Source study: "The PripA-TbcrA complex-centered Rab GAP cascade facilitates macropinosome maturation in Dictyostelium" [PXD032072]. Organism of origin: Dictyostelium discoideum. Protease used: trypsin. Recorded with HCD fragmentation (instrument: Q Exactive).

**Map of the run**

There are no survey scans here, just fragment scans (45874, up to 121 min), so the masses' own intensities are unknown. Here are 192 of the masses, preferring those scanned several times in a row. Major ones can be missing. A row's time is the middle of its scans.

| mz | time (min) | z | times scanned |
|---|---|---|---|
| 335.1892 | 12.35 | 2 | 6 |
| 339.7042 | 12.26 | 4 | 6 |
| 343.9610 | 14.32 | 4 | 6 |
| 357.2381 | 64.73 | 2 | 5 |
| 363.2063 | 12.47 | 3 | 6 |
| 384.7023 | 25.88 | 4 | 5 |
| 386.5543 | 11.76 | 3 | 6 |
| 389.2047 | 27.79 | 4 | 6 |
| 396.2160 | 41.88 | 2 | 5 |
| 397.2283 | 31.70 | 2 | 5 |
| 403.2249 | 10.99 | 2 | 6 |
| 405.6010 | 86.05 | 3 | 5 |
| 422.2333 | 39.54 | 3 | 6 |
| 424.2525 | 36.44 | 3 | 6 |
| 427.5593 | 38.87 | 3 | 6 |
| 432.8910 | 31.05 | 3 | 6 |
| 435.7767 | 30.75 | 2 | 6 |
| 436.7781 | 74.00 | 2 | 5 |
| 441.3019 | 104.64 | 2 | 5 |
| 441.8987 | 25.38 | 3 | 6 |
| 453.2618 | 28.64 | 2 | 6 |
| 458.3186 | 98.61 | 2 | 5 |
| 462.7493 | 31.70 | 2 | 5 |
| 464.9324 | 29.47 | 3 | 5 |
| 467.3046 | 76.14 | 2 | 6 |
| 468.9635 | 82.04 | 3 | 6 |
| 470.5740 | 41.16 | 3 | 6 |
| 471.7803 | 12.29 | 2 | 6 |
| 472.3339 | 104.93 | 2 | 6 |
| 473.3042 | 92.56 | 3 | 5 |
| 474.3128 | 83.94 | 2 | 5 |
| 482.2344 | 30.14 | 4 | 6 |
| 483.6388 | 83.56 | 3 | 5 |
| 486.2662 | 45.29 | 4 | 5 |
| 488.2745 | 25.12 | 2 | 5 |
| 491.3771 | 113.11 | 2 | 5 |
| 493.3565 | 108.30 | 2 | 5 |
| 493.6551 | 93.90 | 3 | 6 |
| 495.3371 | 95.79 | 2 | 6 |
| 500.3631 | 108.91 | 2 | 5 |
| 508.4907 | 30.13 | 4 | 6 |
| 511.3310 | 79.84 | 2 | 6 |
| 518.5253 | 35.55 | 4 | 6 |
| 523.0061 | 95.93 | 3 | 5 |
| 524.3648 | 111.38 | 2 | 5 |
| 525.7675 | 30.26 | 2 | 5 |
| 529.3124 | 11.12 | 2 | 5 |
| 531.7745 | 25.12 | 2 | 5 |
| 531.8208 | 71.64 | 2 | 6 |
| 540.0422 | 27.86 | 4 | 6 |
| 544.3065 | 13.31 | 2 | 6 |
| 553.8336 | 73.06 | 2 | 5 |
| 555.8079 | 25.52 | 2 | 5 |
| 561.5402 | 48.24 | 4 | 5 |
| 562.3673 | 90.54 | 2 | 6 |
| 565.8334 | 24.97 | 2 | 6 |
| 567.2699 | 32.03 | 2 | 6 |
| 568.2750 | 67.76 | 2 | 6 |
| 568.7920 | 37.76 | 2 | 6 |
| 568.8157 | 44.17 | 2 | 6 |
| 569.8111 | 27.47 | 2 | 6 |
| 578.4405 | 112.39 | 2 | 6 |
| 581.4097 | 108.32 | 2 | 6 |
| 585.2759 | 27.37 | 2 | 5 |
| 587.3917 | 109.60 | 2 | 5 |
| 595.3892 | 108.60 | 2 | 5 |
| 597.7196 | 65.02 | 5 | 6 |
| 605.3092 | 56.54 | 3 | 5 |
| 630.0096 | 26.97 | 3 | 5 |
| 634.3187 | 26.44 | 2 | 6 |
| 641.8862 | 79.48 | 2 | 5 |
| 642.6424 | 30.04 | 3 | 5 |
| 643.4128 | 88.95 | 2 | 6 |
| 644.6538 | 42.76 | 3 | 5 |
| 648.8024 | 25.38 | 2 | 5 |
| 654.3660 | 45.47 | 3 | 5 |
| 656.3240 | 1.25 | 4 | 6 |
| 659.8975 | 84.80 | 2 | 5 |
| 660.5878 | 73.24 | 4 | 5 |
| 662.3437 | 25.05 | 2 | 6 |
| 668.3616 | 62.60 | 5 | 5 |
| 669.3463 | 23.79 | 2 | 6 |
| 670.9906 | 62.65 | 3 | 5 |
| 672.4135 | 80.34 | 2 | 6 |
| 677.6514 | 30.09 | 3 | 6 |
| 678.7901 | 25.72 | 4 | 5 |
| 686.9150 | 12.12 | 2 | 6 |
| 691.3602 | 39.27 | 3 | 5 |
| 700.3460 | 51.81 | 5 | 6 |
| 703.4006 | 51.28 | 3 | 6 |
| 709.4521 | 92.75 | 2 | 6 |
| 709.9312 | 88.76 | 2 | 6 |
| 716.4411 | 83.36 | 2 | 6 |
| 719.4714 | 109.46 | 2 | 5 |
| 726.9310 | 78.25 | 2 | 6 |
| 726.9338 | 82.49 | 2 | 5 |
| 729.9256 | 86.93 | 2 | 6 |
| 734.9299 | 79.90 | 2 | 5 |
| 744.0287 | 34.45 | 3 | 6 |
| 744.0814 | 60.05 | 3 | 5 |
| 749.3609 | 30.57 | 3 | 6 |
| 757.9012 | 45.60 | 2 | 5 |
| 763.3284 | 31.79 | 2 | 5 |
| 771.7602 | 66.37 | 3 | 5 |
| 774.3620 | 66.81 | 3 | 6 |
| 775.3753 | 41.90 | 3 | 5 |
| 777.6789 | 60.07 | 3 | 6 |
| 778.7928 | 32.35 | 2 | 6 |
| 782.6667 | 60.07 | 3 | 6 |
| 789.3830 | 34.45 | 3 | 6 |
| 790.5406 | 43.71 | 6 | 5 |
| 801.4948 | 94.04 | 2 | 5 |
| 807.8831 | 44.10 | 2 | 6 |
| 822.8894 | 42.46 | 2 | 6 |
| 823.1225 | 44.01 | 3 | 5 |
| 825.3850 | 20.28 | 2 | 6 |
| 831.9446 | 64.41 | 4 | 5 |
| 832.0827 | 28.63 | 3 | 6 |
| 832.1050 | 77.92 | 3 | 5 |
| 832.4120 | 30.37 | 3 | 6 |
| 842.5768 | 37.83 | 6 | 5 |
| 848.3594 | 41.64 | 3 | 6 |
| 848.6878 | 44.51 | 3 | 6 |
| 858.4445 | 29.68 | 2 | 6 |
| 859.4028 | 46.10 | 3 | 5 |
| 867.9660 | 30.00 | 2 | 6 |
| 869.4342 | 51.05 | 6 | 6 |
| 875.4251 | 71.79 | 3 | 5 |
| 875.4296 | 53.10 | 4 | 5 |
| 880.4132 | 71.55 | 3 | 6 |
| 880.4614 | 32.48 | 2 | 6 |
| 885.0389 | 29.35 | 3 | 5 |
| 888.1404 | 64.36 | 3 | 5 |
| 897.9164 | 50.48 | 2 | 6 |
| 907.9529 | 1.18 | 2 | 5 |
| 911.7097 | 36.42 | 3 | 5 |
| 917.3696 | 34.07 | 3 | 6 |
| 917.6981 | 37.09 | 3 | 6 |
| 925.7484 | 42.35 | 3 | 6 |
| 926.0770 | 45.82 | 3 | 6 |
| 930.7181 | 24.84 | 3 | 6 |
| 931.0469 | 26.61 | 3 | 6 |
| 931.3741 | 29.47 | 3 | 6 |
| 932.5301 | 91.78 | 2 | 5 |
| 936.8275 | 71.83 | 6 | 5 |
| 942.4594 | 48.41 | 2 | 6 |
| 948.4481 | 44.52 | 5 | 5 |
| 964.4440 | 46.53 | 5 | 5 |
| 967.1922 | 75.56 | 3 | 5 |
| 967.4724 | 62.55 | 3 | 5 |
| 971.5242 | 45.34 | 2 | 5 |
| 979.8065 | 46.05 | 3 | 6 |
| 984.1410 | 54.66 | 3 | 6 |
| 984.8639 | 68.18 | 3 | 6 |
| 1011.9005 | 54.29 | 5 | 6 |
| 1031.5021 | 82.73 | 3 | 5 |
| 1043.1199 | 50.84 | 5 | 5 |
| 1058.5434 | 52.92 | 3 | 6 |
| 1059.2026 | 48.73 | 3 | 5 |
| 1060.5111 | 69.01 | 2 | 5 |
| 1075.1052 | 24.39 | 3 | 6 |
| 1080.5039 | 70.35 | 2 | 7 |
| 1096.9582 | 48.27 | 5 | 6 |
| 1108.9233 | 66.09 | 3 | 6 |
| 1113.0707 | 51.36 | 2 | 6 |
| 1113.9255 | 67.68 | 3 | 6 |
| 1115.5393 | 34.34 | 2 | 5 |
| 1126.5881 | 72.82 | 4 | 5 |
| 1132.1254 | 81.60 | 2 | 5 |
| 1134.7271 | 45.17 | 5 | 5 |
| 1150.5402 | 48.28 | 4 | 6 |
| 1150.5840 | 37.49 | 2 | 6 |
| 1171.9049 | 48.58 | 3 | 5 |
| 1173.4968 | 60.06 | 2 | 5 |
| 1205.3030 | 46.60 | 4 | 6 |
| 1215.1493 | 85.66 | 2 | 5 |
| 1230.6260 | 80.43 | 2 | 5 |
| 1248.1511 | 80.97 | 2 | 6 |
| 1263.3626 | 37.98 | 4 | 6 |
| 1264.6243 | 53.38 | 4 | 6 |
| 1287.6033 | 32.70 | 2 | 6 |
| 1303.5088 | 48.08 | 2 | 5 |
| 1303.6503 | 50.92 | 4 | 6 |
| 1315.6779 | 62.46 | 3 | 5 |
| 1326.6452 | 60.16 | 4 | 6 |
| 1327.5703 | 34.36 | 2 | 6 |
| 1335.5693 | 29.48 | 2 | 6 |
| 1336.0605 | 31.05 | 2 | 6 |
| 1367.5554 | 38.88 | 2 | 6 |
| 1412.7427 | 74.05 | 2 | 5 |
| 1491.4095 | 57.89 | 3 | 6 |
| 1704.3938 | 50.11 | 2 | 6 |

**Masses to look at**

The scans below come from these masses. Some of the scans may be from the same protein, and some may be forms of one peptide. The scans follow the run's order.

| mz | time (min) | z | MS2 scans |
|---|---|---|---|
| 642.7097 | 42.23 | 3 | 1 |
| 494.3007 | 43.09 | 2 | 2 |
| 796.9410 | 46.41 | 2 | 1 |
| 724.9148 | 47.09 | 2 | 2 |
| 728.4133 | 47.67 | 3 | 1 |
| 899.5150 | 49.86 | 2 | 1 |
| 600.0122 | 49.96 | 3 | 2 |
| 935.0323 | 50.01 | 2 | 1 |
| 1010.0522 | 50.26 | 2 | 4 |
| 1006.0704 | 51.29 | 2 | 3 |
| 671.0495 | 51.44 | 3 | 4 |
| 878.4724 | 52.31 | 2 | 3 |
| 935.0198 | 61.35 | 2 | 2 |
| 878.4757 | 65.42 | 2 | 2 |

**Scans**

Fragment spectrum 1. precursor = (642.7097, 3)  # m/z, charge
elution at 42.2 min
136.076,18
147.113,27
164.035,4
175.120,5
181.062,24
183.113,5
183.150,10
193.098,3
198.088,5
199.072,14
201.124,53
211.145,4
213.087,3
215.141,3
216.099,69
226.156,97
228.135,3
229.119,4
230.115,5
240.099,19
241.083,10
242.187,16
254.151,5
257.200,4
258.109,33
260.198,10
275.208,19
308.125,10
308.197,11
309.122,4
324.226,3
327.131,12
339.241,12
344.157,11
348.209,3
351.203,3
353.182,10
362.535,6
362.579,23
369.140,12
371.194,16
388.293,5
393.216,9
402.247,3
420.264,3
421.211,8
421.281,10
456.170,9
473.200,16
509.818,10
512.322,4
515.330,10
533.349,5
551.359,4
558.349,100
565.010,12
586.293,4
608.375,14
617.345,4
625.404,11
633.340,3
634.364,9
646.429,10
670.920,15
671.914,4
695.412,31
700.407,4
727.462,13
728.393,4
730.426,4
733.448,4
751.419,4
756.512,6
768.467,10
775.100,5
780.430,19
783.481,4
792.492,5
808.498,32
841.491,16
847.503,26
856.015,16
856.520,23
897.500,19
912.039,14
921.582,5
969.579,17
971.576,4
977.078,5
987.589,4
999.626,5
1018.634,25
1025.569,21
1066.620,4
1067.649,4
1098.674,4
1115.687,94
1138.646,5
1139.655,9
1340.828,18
Annotation: 147.113 [y1] | 275.208 [y2] | 388.293 [y3] | 551.359 [y4] | 608.375 [y5] | 695.412 [y6] | 348.209 [y6^2] | 808.498 [y7] | 921.582 [y8] | 1018.634 [y9] | 509.818 [y9^2] | 1115.687 [y10] | 558.349 [y10^2] | 1340.828 [y12] | 670.920 [y12^2] | 727.462 [y13^2] | 856.015 [y15^2] | 216.099 [b2] | 344.157 [b3] | 473.200 [b4] | 257.200 [y2-H2O] | 533.349 [y4-H2O] | 783.481 [y14-NH3^2] | 847.503 [y15-NH3^2] | 198.088 [b2-H2O] | 199.072 [b2-NH3] | 327.131 [b3-NH3] | 456.170 [b4-NH3] | 183.113 [int. LS-H2O] | 183.150 [int. LP-CO] | 201.124 [int. LS] | 211.145 [int. LP] | 226.156 [int. PK] | 230.115 [int. QE-CO] | 240.099 [int. QE-H2O] | 242.187 [int. LK] | 258.109 [int. QE] | 308.125 [int. SGY] | 308.197 [int. PPI] | 339.241 [int. LPK] | 353.182 [int. QEL-H2O] | 371.194 [int. QEL] | 420.264 [int. PKPP] | 421.211 [int. LSGY] | 421.281 [int. PPIL] | 646.429 [int. PKPPIL] | 136.076 [imm Y] | 856.520 [y15^2 13C]
Leading candidate: SQQELPKPPILSGYLKK [99%]
From: PH domain-containing protein DDB_G0275795 (DDB_G0275795, Q1ZXL0)

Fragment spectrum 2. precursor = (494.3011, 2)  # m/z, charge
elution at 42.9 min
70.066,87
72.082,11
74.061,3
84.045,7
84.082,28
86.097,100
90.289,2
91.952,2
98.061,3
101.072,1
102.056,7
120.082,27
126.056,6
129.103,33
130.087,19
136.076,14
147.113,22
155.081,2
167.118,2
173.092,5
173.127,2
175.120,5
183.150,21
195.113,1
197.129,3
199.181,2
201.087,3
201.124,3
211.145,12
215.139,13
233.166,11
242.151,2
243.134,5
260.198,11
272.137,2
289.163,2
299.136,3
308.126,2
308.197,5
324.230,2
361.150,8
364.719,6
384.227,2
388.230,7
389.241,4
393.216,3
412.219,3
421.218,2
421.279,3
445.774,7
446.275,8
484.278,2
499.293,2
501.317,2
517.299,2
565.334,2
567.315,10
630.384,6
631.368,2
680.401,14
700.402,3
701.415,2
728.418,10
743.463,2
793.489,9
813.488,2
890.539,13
Annotation: 147.113 [y1] | 260.198 [y2] | 567.315 [y5] | 680.401 [y6] | 793.489 [y7] | 890.539 [y8] | 445.774 [y8^2] | 195.113 [b2] | 308.197 [b3] | 421.279 [b4] | 565.334 [b6] | 129.103 [y1-H2O] | 130.087 [y1-NH3] | 167.118 [a2] | 173.127 [int. LS-CO] | 183.150 [int. PI-CO] | 201.124 [int. LS] | 211.145 [int. PI] | 308.126 [int. SGY] | 324.230 [int. PIL] | 70.066 [imm P] | 84.082 [imm K-NH3] | 86.097 [imm L/I] | 136.076 [imm Y]
Leading candidate: PPILSGYLK [99%]
From: PH domain-containing protein DDB_G0275795 (DDB_G0275795, Q1ZXL0)

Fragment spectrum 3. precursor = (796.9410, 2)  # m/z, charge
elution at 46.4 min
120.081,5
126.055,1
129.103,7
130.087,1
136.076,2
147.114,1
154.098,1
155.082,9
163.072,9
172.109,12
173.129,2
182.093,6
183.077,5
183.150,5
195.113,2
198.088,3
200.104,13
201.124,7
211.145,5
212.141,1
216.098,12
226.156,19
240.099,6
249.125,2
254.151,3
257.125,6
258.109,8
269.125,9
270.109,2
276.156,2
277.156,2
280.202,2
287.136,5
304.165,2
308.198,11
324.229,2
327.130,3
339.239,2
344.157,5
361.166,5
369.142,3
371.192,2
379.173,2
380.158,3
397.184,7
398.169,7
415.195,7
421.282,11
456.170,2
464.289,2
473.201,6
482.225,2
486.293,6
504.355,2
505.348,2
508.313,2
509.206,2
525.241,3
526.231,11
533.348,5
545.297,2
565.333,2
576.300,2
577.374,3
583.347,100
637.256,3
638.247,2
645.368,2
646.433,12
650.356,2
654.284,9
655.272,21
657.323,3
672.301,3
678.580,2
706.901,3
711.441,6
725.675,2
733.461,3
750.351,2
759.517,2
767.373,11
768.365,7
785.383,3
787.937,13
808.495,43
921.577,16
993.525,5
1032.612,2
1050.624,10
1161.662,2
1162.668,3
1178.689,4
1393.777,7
Annotation: 163.072 [y2] | 276.156 [y3] | 486.293 [y5] | 583.347 [y6] | 711.441 [y7] | 808.495 [y8] | 921.577 [y9] | 1050.624 [y10] | 1178.689 [y11] | 1393.777 [y13] | 200.104 [b2] | 287.136 [b3] | 415.195 [b4] | 672.301 [b6] | 785.383 [b7] | 565.333 [y6-H2O] | 1032.612 [y10-H2O] | 1161.662 [y11-NH3] | 182.093 [b2-H2O] | 183.077 [b2-NH3] | 269.125 [b3-H2O] | 270.109 [b3-NH3] | 397.184 [b4-H2O] | 398.169 [b4-NH3] | 525.241 [b5-H2O] | 526.231 [b5-NH3] | 654.284 [b6-H2O] | 655.272 [b6-NH3] | 767.373 [b7-H2O] | 650.356 [b12-H2O^2] | 706.901 [b13-H2O^2] | 172.109 [a2] | 787.937 [p-H2O^2] | 173.129 [int. LS-CO] | 183.150 [int. LP-CO] | 195.113 [int. PP] | 198.088 [int. SQ-H2O] | 201.124 [int. LS] | 211.145 [int. LP] | 216.098 [int. SQ] | 226.156 [int. PK] | 240.099 [int. QE-H2O] | 257.125 [int. QQ] | 258.109 [int. QE] | 308.198 [int. PPI] | 324.229 [int. PIL] | 339.239 [int. LPK] | 344.157 [int. SQQ] | 371.192 [int. QEL] | 421.282 [int. PPIL] | 473.201 [int. SQQE] | 508.313 [int. PPILS] | 533.348 [int. PKPPI] | 646.433 [int. PKPPIL] | 1162.668 [y11-NH3 13C]
Leading candidate: QASQQELPKPPILSG [99%]
From: PH domain-containing protein DDB_G0275795 (DDB_G0275795, Q1ZXL0)

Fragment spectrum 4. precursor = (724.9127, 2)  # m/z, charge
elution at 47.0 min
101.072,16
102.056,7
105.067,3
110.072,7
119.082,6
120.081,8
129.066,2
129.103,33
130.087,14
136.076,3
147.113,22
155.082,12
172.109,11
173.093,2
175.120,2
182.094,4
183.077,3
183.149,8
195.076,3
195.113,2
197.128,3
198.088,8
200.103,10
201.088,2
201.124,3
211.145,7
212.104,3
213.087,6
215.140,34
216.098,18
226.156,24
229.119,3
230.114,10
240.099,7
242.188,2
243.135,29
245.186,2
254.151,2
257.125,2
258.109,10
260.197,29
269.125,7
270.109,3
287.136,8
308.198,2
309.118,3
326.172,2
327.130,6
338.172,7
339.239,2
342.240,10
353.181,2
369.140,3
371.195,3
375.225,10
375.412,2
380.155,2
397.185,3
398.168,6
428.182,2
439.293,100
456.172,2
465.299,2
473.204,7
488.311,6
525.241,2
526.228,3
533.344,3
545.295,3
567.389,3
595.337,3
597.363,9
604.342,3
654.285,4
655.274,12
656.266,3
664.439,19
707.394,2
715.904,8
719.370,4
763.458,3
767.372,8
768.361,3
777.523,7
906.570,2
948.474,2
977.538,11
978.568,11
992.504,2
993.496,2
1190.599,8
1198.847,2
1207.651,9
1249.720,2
Relative to scan 3, this peptide measures about 144.06 Da lighter. The peaks in common include scan 3's b2 and b3. Moved by the same mass: scan 3's y5 to 342.240 (y3 here), y6 to 439.293 (y4 here), y7 to 567.389 (y5 here), y8 to 664.439 (y6 here), y9 to 777.523 (y7 here).
Annotation: 245.186 [y2] | 342.240 [y3] | 439.293 [y4] | 567.389 [y5] | 664.439 [y6] | 777.523 [y7] | 906.570 [y8] | 1249.720 [y11] | 200.103 [b2] | 287.136 [b3] | 182.094 [b2-H2O] | 183.077 [b2-NH3] | 269.125 [b3-H2O] | 270.109 [b3-NH3] | 397.185 [b4-H2O] | 398.168 [b4-NH3] | 525.241 [b5-H2O] | 526.228 [b5-NH3] | 654.285 [b6-H2O] | 655.274 [b6-NH3] | 767.372 [b7-H2O] | 768.361 [b7-NH3] | 993.496 [b9-NH3] | 545.295 [b10-H2O^2] | 101.072 [a1] | 172.109 [a2] | 715.904 [p-H2O^2] | 308.198 [int. PPI] | 339.239 [int. LPK] | 353.181 [int. QEL-H2O] | 371.195 [int. QEL] | 473.204 [int. SQQE] | 533.344 [int. PKPPI] | 102.056 [imm E]
Leading candidate: QASQQELPKPPIL [99%]
From: PH domain-containing protein DDB_G0275795 (DDB_G0275795, Q1ZXL0)

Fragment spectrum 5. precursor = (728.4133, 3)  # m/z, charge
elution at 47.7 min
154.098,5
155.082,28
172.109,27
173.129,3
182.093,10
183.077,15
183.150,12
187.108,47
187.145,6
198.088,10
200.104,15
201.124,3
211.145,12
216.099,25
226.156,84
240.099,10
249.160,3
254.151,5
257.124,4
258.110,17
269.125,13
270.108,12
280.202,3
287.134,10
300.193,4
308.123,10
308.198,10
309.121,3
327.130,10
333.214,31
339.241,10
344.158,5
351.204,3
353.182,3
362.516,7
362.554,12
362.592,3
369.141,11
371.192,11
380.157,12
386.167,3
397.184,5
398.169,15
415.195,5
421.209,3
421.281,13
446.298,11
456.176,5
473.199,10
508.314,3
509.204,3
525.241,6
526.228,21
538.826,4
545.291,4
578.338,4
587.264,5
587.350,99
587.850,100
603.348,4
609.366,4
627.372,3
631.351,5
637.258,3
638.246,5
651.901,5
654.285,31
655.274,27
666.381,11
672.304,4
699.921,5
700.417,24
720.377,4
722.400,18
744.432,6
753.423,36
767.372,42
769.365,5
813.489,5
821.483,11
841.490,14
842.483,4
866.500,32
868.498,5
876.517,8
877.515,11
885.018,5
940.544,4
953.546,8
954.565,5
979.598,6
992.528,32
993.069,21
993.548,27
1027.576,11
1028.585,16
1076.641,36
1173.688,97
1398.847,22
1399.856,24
Annotation: 333.214 [y2] | 446.298 [y3] | 609.366 [y4] | 666.381 [y5] | 753.423 [y6] | 866.500 [y7] | 979.598 [y8] | 1076.641 [y9] | 538.826 [y9^2] | 1173.688 [y10] | 587.350 [y10^2] | 1398.847 [y12] | 699.921 [y12^2] | 885.018 [y15^2] | 200.104 [b2] | 287.134 [b3] | 415.195 [b4] | 672.304 [b6] | 187.108 [y1-H2O] | 578.338 [y10-H2O^2] | 876.517 [y15-NH3^2] | 940.544 [y16-NH3^2] | 182.093 [b2-H2O] | 183.077 [b2-NH3] | 269.125 [b3-H2O] | 270.108 [b3-NH3] | 397.184 [b4-H2O] | 398.169 [b4-NH3] | 525.241 [b5-H2O] | 526.228 [b5-NH3] | 654.285 [b6-H2O] | 655.274 [b6-NH3] | 767.372 [b7-H2O] | 992.528 [b9-H2O] | 545.291 [b10-H2O^2] | 172.109 [a2] | 722.400 [p-H2O^3] | 173.129 [int. LS-CO] | 183.150 [int. LP-CO] | 198.088 [int. SQ-H2O] | 201.124 [int. LS] | 211.145 [int. LP] | 216.099 [int. SQ] | 226.156 [int. PK] | 240.099 [int. QE-H2O] | 257.124 [int. QQ] | 258.110 [int. QE] | 308.123 [int. SGY] | 308.198 [int. PPI] | 339.241 [int. LPK] | 344.158 [int. SQQ] | 353.182 [int. QEL-H2O] | 371.192 [int. QEL] | 386.167 [int. QQE] | 421.209 [int. LSGY] | 421.281 [int. PPIL] | 473.199 [int. SQQE] | 508.314 [int. PPILS] | 631.351 [int. PILSGY] | 587.850 [y10^2 13C] | 1399.856 [y12 13C]
Leading candidate: QASQQELPKPPILSGYLKK[Carboxymethyl] [40%]; or QASQQELPKPPILSGYLK[Carboxymethyl]K [35%]
Same sequence; the site is what is uncertain.
From: PH domain-containing protein DDB_G0275795 (DDB_G0275795, Q1ZXL0), if the peptide is right

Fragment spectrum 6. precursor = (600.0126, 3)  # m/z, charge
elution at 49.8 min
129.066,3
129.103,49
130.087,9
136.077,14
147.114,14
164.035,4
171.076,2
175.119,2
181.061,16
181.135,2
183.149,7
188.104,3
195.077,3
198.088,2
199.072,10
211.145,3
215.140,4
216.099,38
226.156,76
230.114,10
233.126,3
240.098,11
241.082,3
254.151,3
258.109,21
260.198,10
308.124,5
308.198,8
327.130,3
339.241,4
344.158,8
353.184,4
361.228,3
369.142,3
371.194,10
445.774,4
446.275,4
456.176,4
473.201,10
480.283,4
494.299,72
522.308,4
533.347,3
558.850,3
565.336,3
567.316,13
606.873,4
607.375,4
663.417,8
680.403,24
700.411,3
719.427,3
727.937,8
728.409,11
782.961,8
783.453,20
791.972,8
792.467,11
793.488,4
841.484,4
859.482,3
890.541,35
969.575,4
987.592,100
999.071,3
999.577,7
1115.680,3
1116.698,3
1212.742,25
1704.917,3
Compared with scan 1, this peptide measures about 128.09 Da lighter. The peaks in common include that scan's b2, b3, b4 and y1. Shifted by that mass: that scan's y3 to 260.198 (y2 here), y5 to 480.283 (y4 here), y6 to 567.316 (y5 here), y7 to 680.403 (y6 here), y8 to 793.488 (y7 here).
Annotation: 147.114 [y1] | 260.198 [y2] | 480.283 [y4] | 567.316 [y5] | 680.403 [y6] | 793.488 [y7] | 890.541 [y8] | 445.774 [y8^2] | 987.592 [y9] | 494.299 [y9^2] | 1115.680 [y10] | 1212.742 [y11] | 606.873 [y11^2] | 663.417 [y12^2] | 727.937 [y13^2] | 791.972 [y14^2] | 216.099 [b2] | 344.158 [b3] | 473.201 [b4] | 129.103 [y1-H2O] | 130.087 [y1-NH3] | 969.575 [y9-H2O] | 719.427 [y13-NH3^2] | 782.961 [y14-H2O^2] | 783.453 [y14-NH3^2] | 198.088 [b2-H2O] | 199.072 [b2-NH3] | 327.130 [b3-NH3] | 456.176 [b4-NH3] | 188.104 [a2] | 183.149 [int. LP-CO] | 211.145 [int. LP] | 226.156 [int. PK] | 230.114 [int. QE-CO] | 240.098 [int. QE-H2O] | 258.109 [int. QE] | 308.124 [int. SGY] | 308.198 [int. PPI] | 339.241 [int. LPK] | 353.184 [int. QEL-H2O] | 371.194 [int. QEL] | 533.347 [int. PKPPI] | 565.336 [int. PPILSG] | 136.077 [imm Y] | 446.275 [y8^2 13C] | 607.375 [y11^2 13C] | 792.467 [y14^2 13C]
Leading candidate: SQQELPKPPILSGYLK [99%]
From: PH domain-containing protein DDB_G0275795 (DDB_G0275795, Q1ZXL0)

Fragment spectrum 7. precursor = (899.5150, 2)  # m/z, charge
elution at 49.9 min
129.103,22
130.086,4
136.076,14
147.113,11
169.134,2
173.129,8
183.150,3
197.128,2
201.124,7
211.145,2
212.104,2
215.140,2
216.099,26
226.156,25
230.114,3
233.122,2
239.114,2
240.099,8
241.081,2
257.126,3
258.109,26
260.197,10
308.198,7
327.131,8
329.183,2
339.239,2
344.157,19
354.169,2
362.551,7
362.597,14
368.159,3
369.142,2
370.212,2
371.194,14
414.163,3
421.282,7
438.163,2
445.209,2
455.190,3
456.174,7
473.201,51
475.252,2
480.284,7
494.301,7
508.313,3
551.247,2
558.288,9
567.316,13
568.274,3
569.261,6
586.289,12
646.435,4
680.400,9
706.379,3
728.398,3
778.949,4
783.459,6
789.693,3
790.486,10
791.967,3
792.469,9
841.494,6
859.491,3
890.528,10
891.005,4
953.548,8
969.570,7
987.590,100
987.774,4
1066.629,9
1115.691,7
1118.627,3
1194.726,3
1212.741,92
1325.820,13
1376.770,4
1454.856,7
The same neutral mass as scan 6, at another charge and at about the same time. Shared peaks include that scan's y4, y5, y6, y9, y9^2, y10, y11 and y14^2.
Annotation: 147.113 [y1] | 260.197 [y2] | 480.284 [y4] | 567.316 [y5] | 680.400 [y6] | 987.590 [y9] | 494.301 [y9^2] | 1115.691 [y10] | 1212.741 [y11] | 1325.820 [y12] | 1454.856 [y13] | 791.967 [y14^2] | 216.099 [b2] | 344.157 [b3] | 473.201 [b4] | 586.289 [b5] | 1118.627 [b10] | 129.103 [y1-H2O] | 130.086 [y1-NH3] | 1194.726 [y11-H2O] | 783.459 [y14-NH3^2] | 327.131 [b3-NH3] | 455.190 [b4-H2O] | 456.174 [b4-NH3] | 568.274 [b5-H2O] | 569.261 [b5-NH3] | 445.209 [a4] | 558.288 [a5] | 891.005 [p-NH3^2] | 173.129 [int. LS-CO] | 183.150 [int. LP-CO] | 201.124 [int. LS] | 211.145 [int. LP] | 226.156 [int. PK] | 230.114 [int. QE-CO] | 240.099 [int. QE-H2O] | 257.126 [int. QQ] | 258.109 [int. QE] | 308.198 [int. PPI] | 339.239 [int. LPK] | 371.194 [int. QEL] | 421.282 [int. PPIL] | 508.313 [int. PPILS] | 646.435 [int. PKPPIL] | 136.076 [imm Y]
Leading candidate: SQQELPKPPILSGYLK [99%]
From: PH domain-containing protein DDB_G0275795 (DDB_G0275795, Q1ZXL0)

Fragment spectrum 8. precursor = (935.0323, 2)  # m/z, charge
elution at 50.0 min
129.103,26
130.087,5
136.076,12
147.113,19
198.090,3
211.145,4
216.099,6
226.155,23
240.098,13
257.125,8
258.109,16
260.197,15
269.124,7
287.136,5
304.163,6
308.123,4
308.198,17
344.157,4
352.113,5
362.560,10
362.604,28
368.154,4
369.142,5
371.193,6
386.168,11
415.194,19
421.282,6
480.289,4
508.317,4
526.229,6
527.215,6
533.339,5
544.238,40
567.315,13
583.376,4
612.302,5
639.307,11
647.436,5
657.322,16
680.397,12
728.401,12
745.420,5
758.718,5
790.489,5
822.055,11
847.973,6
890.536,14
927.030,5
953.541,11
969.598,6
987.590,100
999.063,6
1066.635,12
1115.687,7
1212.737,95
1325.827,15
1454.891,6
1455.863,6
Compared with scan 6, the neutral mass is about 71.03 Da heavier. Shared peaks include that scan's y1, y2, y5, y6, y8, y9, y10 and y11. Shifted by that mass: scan 6's b2 to 287.136 (b3 here), b3 to 415.194 (b4 here), b4 to 544.238 (b5 here).
Annotation: 147.113 [y1] | 260.197 [y2] | 567.315 [y5] | 680.397 [y6] | 890.536 [y8] | 987.590 [y9] | 1115.687 [y10] | 1212.737 [y11] | 1325.827 [y12] | 287.136 [b3] | 415.194 [b4] | 544.238 [b5] | 657.322 [b6] | 129.103 [y1-H2O] | 130.087 [y1-NH3] | 269.124 [b3-H2O] | 526.229 [b5-H2O] | 527.215 [b5-NH3] | 639.307 [b6-H2O] | 198.090 [int. SQ-H2O] | 211.145 [int. LP] | 216.099 [int. SQ] | 226.155 [int. PK] | 240.098 [int. QE-H2O] | 257.125 [int. QQ] | 258.109 [int. QE] | 308.123 [int. SGY] | 308.198 [int. PPI] | 344.157 [int. SQQ] | 368.154 [int. QQE-H2O] | 371.193 [int. QEL] | 386.168 [int. QQE] | 421.282 [int. PPIL] | 508.317 [int. PPILS] | 136.076 [imm Y]
Leading candidate: ASQQELPKPPILSGYLK [99%]
From: PH domain-containing protein DDB_G0275795 (DDB_G0275795, Q1ZXL0)

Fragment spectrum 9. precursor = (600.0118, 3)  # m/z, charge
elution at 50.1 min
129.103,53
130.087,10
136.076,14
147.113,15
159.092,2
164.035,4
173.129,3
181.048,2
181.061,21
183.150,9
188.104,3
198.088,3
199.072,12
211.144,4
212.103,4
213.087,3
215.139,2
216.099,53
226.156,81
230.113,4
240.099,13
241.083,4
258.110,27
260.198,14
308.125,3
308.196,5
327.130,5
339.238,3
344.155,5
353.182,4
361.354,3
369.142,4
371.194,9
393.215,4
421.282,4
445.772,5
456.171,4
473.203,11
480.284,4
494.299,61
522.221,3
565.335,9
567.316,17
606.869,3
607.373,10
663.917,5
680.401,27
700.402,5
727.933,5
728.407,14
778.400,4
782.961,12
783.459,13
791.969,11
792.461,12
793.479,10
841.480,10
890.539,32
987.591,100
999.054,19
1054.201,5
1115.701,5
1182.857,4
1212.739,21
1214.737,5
Same neutral mass as scan 7, in a different charge state and at about the same time. Shared peaks include scan 7's y2, y4, y5, y6, y9, y9^2, y11 and y14^2.
Annotation: 147.113 [y1] | 260.198 [y2] | 480.284 [y4] | 567.316 [y5] | 680.401 [y6] | 793.479 [y7] | 890.539 [y8] | 445.772 [y8^2] | 987.591 [y9] | 494.299 [y9^2] | 1212.739 [y11] | 606.869 [y11^2] | 727.933 [y13^2] | 791.969 [y14^2] | 216.099 [b2] | 344.155 [b3] | 473.203 [b4] | 129.103 [y1-H2O] | 130.087 [y1-NH3] | 782.961 [y14-H2O^2] | 783.459 [y14-NH3^2] | 198.088 [b2-H2O] | 199.072 [b2-NH3] | 327.130 [b3-NH3] | 456.171 [b4-NH3] | 188.104 [a2] | 183.150 [int. LP-CO] | 211.144 [int. LP] | 226.156 [int. PK] | 230.113 [int. QE-CO] | 240.099 [int. QE-H2O] | 258.110 [int. QE] | 308.125 [int. SGY] | 308.196 [int. PPI] | 339.238 [int. LPK] | 353.182 [int. QEL-H2O] | 371.194 [int. QEL] | 421.282 [int. PPIL] | 565.335 [int. PPILSG] | 136.076 [imm Y]
Leading candidate: SQQELPKPPILSGYLK [99%]
From: PH domain-containing protein DDB_G0275795 (DDB_G0275795, Q1ZXL0)

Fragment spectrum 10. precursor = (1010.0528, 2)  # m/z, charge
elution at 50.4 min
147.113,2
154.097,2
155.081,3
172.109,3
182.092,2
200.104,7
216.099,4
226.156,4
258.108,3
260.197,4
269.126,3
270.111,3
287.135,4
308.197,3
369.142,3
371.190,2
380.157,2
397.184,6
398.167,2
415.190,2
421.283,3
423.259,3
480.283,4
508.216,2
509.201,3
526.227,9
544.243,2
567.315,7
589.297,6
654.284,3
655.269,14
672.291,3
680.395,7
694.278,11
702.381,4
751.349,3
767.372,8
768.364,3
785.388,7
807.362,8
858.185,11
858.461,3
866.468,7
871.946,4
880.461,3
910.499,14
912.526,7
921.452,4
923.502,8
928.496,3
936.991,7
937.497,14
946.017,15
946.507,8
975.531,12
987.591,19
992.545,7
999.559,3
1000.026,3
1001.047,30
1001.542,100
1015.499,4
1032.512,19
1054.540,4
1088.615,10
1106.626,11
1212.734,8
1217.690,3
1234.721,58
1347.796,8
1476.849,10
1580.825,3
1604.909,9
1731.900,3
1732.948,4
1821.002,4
Relative to scan 8, this peptide measures about 150.04 Da heavier. The peaks in common include that scan's y1, y2, y5, y6, y9 and y11. Shifted by that mass: that scan's b5 to 694.278 (b6 here), b6 to 807.362 (b7 here).
Annotation: 147.113 [y1] | 260.197 [y2] | 423.259 [y3] | 480.283 [y4] | 567.315 [y5] | 680.395 [y6] | 987.591 [y9] | 1212.734 [y11] | 1476.849 [y13] | 1604.909 [y14] | 1732.948 [y15] | 910.499 [y16^2] | 946.017 [y17^2] | 200.104 [b2] | 287.135 [b3] | 415.190 [b4] | 694.278 [b6] | 807.362 [b7] | 1032.512 [b9] | 880.461 [b16^2] | 936.991 [b17^2] | 858.461 [y15-NH3^2] | 937.497 [y17-NH3^2] | 182.092 [b2-H2O] | 269.126 [b3-H2O] | 270.111 [b3-NH3] | 397.184 [b4-H2O] | 398.167 [b4-NH3] | 526.227 [b5-NH3] | 1015.499 [b9-NH3] | 871.946 [b16-NH3^2] | 928.496 [b17-NH3^2] | 172.109 [a2] | 1001.047 [p-H2O^2] | 1001.542 [p-NH3^2] | 216.099 [int. SQ] | 226.156 [int. PK] | 308.197 [int. PPI] | 421.283 [int. PPIL]
Leading candidate: QASQQELPKPPILSGYLK and a sodium ion in place of a proton (+21.982 Da), position not fixed by the fragments [90%]
From: PH domain-containing protein DDB_G0275795 (DDB_G0275795, Q1ZXL0)

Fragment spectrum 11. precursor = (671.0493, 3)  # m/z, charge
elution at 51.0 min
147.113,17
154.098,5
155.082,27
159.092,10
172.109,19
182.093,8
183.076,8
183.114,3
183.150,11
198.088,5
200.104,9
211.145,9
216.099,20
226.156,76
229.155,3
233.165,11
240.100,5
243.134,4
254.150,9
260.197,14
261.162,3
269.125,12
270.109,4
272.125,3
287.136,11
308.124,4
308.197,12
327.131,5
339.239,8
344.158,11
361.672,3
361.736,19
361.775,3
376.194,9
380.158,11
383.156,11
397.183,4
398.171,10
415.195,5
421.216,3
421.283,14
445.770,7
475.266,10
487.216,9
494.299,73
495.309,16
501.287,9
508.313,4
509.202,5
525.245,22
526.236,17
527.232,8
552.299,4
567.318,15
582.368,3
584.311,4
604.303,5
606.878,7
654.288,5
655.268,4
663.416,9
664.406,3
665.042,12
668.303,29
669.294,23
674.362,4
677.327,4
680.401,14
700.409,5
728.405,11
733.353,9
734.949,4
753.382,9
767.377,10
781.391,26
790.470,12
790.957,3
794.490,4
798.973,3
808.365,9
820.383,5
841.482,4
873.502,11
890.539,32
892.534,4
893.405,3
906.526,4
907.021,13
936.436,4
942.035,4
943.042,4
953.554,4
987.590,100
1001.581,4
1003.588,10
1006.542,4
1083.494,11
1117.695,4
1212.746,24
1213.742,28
Against scan 10, this peptide measures about 7.96 Da lighter. The peaks in common include that scan's b3, b4, y1, y2, y5, y6, y9 and y11. Moved by the same mass, divided by the ion's charge: scan 10's y16^2 to 906.526, y17^2 to 942.035.
Annotation: 147.113 [y1] | 260.197 [y2] | 567.318 [y5] | 680.401 [y6] | 890.539 [y8] | 445.770 [y8^2] | 987.590 [y9] | 494.299 [y9^2] | 1212.746 [y11] | 606.878 [y11^2] | 663.416 [y12^2] | 734.949 [y13^2] | 798.973 [y14^2] | 906.526 [y16^2] | 942.035 [y17^2] | 200.104 [b2] | 287.136 [b3] | 415.195 [b4] | 873.502 [y8-NH3] | 790.470 [y14-NH3^2] | 182.093 [b2-H2O] | 183.076 [b2-NH3] | 269.125 [b3-H2O] | 270.109 [b3-NH3] | 397.183 [b4-H2O] | 398.171 [b4-NH3] | 525.245 [b5-H2O] | 668.303 [b6-H2O] | 669.294 [b6-NH3] | 781.391 [b7-H2O] | 1006.542 [b9-H2O] | 552.299 [b10-H2O^2] | 172.109 [a2] | 665.042 [p-H2O^3] | 183.150 [int. LP-CO] | 198.088 [int. SQ-H2O] | 211.145 [int. LP] | 216.099 [int. SQ] | 226.156 [int. PK] | 272.125 [int. QE[Methyl]] | 308.124 [int. SGY] | 308.197 [int. PPI] | 339.239 [int. LPK] | 344.158 [int. SQQ] | 421.283 [int. PPIL] | 487.216 [int. SQQE[Methyl]] | 508.313 [int. PPILS] | 1213.742 [y11 13C]
Leading candidate: QASQQE[Methyl]LPKPPILSGYLK [90%]
From: PH domain-containing protein DDB_G0275795 (DDB_G0275795, Q1ZXL0)

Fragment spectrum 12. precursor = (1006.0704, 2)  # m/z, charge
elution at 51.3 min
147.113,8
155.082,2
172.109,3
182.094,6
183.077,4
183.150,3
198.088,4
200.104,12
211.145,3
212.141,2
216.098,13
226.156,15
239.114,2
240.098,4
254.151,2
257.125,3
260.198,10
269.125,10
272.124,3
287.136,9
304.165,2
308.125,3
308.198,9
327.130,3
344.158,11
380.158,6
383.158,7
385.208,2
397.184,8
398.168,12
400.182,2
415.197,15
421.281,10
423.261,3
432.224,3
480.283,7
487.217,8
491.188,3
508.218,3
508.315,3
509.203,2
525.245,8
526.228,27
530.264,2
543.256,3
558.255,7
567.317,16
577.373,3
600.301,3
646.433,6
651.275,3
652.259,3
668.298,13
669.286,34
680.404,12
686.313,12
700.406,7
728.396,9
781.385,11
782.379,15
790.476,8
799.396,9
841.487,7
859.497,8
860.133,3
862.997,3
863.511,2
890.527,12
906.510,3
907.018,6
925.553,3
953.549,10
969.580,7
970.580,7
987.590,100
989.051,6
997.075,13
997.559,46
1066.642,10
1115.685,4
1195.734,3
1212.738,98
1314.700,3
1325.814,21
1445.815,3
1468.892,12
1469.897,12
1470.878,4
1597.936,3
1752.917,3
The same neutral mass as scan 11, in a different charge state and at about the same time. The peaks in common include scan 11's b3, b4, y1, y2, y5, y6, y9 and y11.
Annotation: 147.113 [y1] | 260.198 [y2] | 423.261 [y3] | 480.283 [y4] | 567.317 [y5] | 680.404 [y6] | 987.590 [y9] | 1115.685 [y10] | 1212.738 [y11] | 1325.814 [y12] | 1468.892 [y13] | 862.997 [y15^2] | 200.104 [b2] | 287.136 [b3] | 415.197 [b4] | 543.256 [b5] | 686.313 [b6] | 799.396 [b7] | 969.580 [y9-H2O] | 182.094 [b2-H2O] | 183.077 [b2-NH3] | 269.125 [b3-H2O] | 397.184 [b4-H2O] | 398.168 [b4-NH3] | 525.245 [b5-H2O] | 526.228 [b5-NH3] | 668.298 [b6-H2O] | 669.286 [b6-NH3] | 781.385 [b7-H2O] | 1314.700 [b12-NH3] | 172.109 [a2] | 997.559 [p-NH3^2] | 183.150 [int. LP-CO] | 198.088 [int. SQ-H2O] | 211.145 [int. LP] | 216.098 [int. SQ] | 226.156 [int. PK] | 257.125 [int. QQ] | 272.124 [int. QE[Methyl]] | 308.125 [int. SGY] | 308.198 [int. PPI] | 344.158 [int. SQQ] | 385.208 [int. QE[Methyl]L] | 400.182 [int. QQE[Methyl]] | 421.281 [int. PPIL] | 487.217 [int. SQQE[Methyl]] | 508.315 [int. PPILS] | 646.433 [int. PKPPIL] | 970.580 [y9-H2O 13C] | 1469.897 [y13 13C]
Leading candidate: QASQQE[Methyl]LPKPPILSGYLK [90%]
From: PH domain-containing protein DDB_G0275795 (DDB_G0275795, Q1ZXL0)

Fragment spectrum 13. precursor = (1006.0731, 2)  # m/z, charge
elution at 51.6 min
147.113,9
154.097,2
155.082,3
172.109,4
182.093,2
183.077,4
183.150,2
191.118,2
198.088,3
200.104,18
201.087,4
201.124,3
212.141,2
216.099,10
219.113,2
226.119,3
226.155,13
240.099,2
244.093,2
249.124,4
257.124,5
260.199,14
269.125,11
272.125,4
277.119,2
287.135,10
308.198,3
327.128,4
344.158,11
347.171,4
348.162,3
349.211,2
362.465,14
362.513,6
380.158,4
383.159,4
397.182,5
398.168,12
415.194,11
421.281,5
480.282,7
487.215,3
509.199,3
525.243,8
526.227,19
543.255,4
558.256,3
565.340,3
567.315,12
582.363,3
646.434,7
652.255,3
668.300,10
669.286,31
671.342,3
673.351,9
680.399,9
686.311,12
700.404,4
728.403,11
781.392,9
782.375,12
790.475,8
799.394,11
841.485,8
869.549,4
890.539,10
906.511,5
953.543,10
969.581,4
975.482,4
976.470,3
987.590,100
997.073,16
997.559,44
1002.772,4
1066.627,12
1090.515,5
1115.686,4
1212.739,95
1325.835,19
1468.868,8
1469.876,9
Same precursor as scan 12 and at about the same time. Shared peaks include that scan's y4, y5, y6, y9, y10, y11, y12 and y13.
Annotation: 147.113 [y1] | 260.199 [y2] | 480.282 [y4] | 567.315 [y5] | 680.399 [y6] | 890.539 [y8] | 987.590 [y9] | 1115.686 [y10] | 1212.739 [y11] | 1325.835 [y12] | 1468.868 [y13] | 906.511 [y16^2] | 200.104 [b2] | 287.135 [b3] | 415.194 [b4] | 543.255 [b5] | 686.311 [b6] | 799.394 [b7] | 969.581 [y9-H2O] | 182.093 [b2-H2O] | 183.077 [b2-NH3] | 269.125 [b3-H2O] | 397.182 [b4-H2O] | 398.168 [b4-NH3] | 525.243 [b5-H2O] | 526.227 [b5-NH3] | 668.300 [b6-H2O] | 669.286 [b6-NH3] | 781.392 [b7-H2O] | 782.375 [b7-NH3] | 172.109 [a2] | 997.073 [p-H2O^2] | 997.559 [p-NH3^2] | 198.088 [int. SQ-H2O] | 201.124 [int. LS] | 216.099 [int. SQ] | 226.155 [int. PK] | 257.124 [int. QQ] | 272.125 [int. QE[Methyl]] | 308.198 [int. PPI] | 344.158 [int. SQQ] | 421.281 [int. PPIL] | 487.215 [int. SQQE[Methyl]] | 565.340 [int. PPILSG] | 646.434 [int. PKPPIL] | 1469.876 [y13 13C]
Leading candidate: QASQQE[Methyl]LPKPPILSGYLK [90%]
From: PH domain-containing protein DDB_G0275795 (DDB_G0275795, Q1ZXL0)

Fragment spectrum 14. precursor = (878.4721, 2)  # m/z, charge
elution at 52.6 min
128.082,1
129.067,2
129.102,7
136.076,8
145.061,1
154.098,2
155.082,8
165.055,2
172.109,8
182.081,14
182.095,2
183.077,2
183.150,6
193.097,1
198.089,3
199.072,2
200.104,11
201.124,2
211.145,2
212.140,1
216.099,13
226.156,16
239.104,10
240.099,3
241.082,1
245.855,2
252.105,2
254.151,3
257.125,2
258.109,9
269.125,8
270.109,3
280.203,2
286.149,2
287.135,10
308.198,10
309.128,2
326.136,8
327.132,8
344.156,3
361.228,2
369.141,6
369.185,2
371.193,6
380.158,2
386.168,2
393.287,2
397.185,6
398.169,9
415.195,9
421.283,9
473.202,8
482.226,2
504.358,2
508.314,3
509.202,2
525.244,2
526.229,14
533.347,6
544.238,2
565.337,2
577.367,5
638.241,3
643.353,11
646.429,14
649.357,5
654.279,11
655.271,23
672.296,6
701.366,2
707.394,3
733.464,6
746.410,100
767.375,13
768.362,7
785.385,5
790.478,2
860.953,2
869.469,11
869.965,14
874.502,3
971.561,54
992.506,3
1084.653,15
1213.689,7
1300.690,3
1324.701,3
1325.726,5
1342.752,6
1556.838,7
Compared with scan 3, this peptide measures about 163.06 Da heavier. The peaks in common include that scan's b2, b3, b4, b6 and b7. Moved by the same mass: that scan's y2 to 326.136 (y3 here), y5 to 649.357 (y6 here), y6 to 746.410 (y7 here), y7 to 874.502 (y8 here), y8 to 971.561 (y9 here).
Annotation: 182.081 [y1] | 239.104 [y2] | 326.136 [y3] | 649.357 [y6] | 746.410 [y7] | 874.502 [y8] | 971.561 [y9] | 1084.653 [y10] | 1213.689 [y11] | 1556.838 [y14] | 200.104 [b2] | 287.135 [b3] | 415.195 [b4] | 672.296 [b6] | 785.385 [b7] | 182.095 [b2-H2O] | 183.077 [b2-NH3] | 269.125 [b3-H2O] | 270.109 [b3-NH3] | 397.185 [b4-H2O] | 398.169 [b4-NH3] | 525.244 [b5-H2O] | 526.229 [b5-NH3] | 654.279 [b6-H2O] | 655.271 [b6-NH3] | 767.375 [b7-H2O] | 768.362 [b7-NH3] | 1300.690 [b12-NH3] | 707.394 [b13-NH3^2] | 172.109 [a2] | 869.469 [p-H2O^2] | 869.965 [p-NH3^2] | 145.061 [int. SG] | 183.150 [int. LP-CO] | 198.089 [int. SQ-H2O] | 201.124 [int. LS] | 211.145 [int. LP] | 216.099 [int. SQ] | 226.156 [int. PK] | 240.099 [int. QE-H2O] | 257.125 [int. QQ] | 258.109 [int. QE] | 308.198 [int. PPI] | 344.156 [int. SQQ] | 371.193 [int. QEL] | 386.168 [int. QQE] | 421.283 [int. PPIL] | 473.202 [int. SQQE] | 508.314 [int. PPILS] | 533.347 [int. PKPPI] | 565.337 [int. PPILSG] | 646.429 [int. PKPPIL] | 136.076 [imm Y]
Leading candidate: QASQQELPKPPILSGY [99%]
From: PH domain-containing protein DDB_G0275795 (DDB_G0275795, Q1ZXL0)

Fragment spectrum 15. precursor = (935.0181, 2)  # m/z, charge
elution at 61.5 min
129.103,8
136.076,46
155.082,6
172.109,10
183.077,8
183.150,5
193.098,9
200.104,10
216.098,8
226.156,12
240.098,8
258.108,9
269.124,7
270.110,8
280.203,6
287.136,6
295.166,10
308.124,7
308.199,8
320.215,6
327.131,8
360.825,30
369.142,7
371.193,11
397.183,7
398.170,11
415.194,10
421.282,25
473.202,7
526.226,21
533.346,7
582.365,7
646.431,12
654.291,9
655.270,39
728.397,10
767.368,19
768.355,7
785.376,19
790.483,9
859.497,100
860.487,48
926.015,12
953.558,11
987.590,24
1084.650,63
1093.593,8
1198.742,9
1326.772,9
Relative to scan 14, this peptide measures about 113.09 Da heavier. The peaks in common include scan 14's b2, b3, b4 and b7. Shifted by that mass: that scan's y1 to 295.166 (y2 here), y7 to 859.497 (y8 here), y8 to 987.590 (y9 here), y9 to 1084.650 (y10 here), y11 to 1326.772 (y12 here).
Annotation: 295.166 [y2] | 859.497 [y8] | 987.590 [y9] | 1084.650 [y10] | 1326.772 [y12] | 200.104 [b2] | 287.136 [b3] | 415.194 [b4] | 785.376 [b7] | 183.077 [b2-NH3] | 269.124 [b3-H2O] | 270.110 [b3-NH3] | 397.183 [b4-H2O] | 398.170 [b4-NH3] | 526.226 [b5-NH3] | 654.291 [b6-H2O] | 655.270 [b6-NH3] | 767.368 [b7-H2O] | 768.355 [b7-NH3] | 172.109 [a2] | 926.015 [p-H2O^2] | 216.098 [int. SQ] | 226.156 [int. PK] | 240.098 [int. QE-H2O] | 258.108 [int. QE] | 308.124 [int. SGY] | 308.199 [int. PPI] | 371.193 [int. QEL] | 421.282 [int. PPIL] | 473.202 [int. SQQE] | 533.346 [int. PKPPI] | 646.431 [int. PKPPIL] | 136.076 [imm Y]
Leading candidate: QASQQELPKPPILSGYL [99%]
From: PH domain-containing protein DDB_G0275795 (DDB_G0275795, Q1ZXL0)

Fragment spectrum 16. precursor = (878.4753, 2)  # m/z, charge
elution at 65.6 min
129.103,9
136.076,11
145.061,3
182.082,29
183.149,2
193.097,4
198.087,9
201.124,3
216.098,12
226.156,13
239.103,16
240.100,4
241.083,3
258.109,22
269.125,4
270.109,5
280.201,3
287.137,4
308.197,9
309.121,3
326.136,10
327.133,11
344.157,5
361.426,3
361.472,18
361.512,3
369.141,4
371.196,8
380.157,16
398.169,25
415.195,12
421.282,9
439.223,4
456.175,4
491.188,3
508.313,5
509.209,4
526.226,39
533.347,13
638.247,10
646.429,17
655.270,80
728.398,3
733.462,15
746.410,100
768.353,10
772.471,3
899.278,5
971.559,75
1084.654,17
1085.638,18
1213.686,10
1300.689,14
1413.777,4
Same precursor as scan 14, but 13 min later. Shared peaks include that scan's b4, y1, y2, y3, y7, y9, y10 and y11.
Annotation: 182.082 [y1] | 239.103 [y2] | 326.136 [y3] | 439.223 [y4] | 746.410 [y7] | 971.559 [y9] | 1084.654 [y10] | 1213.686 [y11] | 287.137 [b3] | 415.195 [b4] | 728.398 [y7-H2O] | 269.125 [b3-H2O] | 270.109 [b3-NH3] | 398.169 [b4-NH3] | 526.226 [b5-NH3] | 655.270 [b6-NH3] | 768.353 [b7-NH3] | 1300.689 [b12-NH3] | 1413.777 [b13-NH3] | 145.061 [int. SG] | 198.087 [int. SQ-H2O] | 201.124 [int. LS] | 216.098 [int. SQ] | 226.156 [int. PK] | 240.100 [int. QE-H2O] | 258.109 [int. QE] | 308.197 [int. PPI] | 344.157 [int. SQQ] | 371.196 [int. QEL] | 421.282 [int. PPIL] | 508.313 [int. PPILS] | 533.347 [int. PKPPI] | 646.429 [int. PKPPIL] | 136.076 [imm Y]
Leading candidate: QASQQELPKPPILSGY [95%]
From: PH domain-containing protein DDB_G0275795 (DDB_G0275795, Q1ZXL0)

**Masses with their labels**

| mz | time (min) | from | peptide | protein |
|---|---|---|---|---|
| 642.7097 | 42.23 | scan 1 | SQQELPKPPILSGYLKK | DDB_G0275795 |
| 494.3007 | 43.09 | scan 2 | PPILSGYLK | DDB_G0275795 |
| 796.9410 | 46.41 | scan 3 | QASQQELPKPPILSG | DDB_G0275795 |
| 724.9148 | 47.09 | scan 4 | QASQQELPKPPIL | DDB_G0275795 |
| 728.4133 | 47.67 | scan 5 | QASQQELPKPPILSGYLKK[Carboxymethyl] (only a guess) | DDB_G0275795, if the peptide is right |
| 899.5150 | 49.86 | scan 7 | SQQELPKPPILSGYLK | DDB_G0275795 |
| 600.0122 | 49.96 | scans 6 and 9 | SQQELPKPPILSGYLK | DDB_G0275795 |
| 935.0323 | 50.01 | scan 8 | ASQQELPKPPILSGYLK | DDB_G0275795 |
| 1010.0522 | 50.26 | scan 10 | QASQQELPKPPILSGYLK, carrying a sodium ion in place of a proton (+21.982 Da) at an undetermined site | DDB_G0275795 |
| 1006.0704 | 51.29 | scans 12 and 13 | QASQQE[Methyl]LPKPPILSGYLK | DDB_G0275795 |
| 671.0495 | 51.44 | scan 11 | QASQQE[Methyl]LPKPPILSGYLK | DDB_G0275795 |
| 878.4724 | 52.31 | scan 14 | QASQQELPKPPILSGY | DDB_G0275795 |
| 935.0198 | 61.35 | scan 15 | QASQQELPKPPILSGYL | DDB_G0275795 |
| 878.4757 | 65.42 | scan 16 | QASQQELPKPPILSGY | DDB_G0275795 |

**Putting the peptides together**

- Scans 1, 2, 3, 4, 6, 7, 8, 9, 10, 11, 12, 13, 14, 15 and 16: 9 peptides of PH domain-containing protein DDB_G0275795 (DDB_G0275795, Q1ZXL0). These scans cover residues 115-133 of its 808 residues. Scan 5 may belong here too.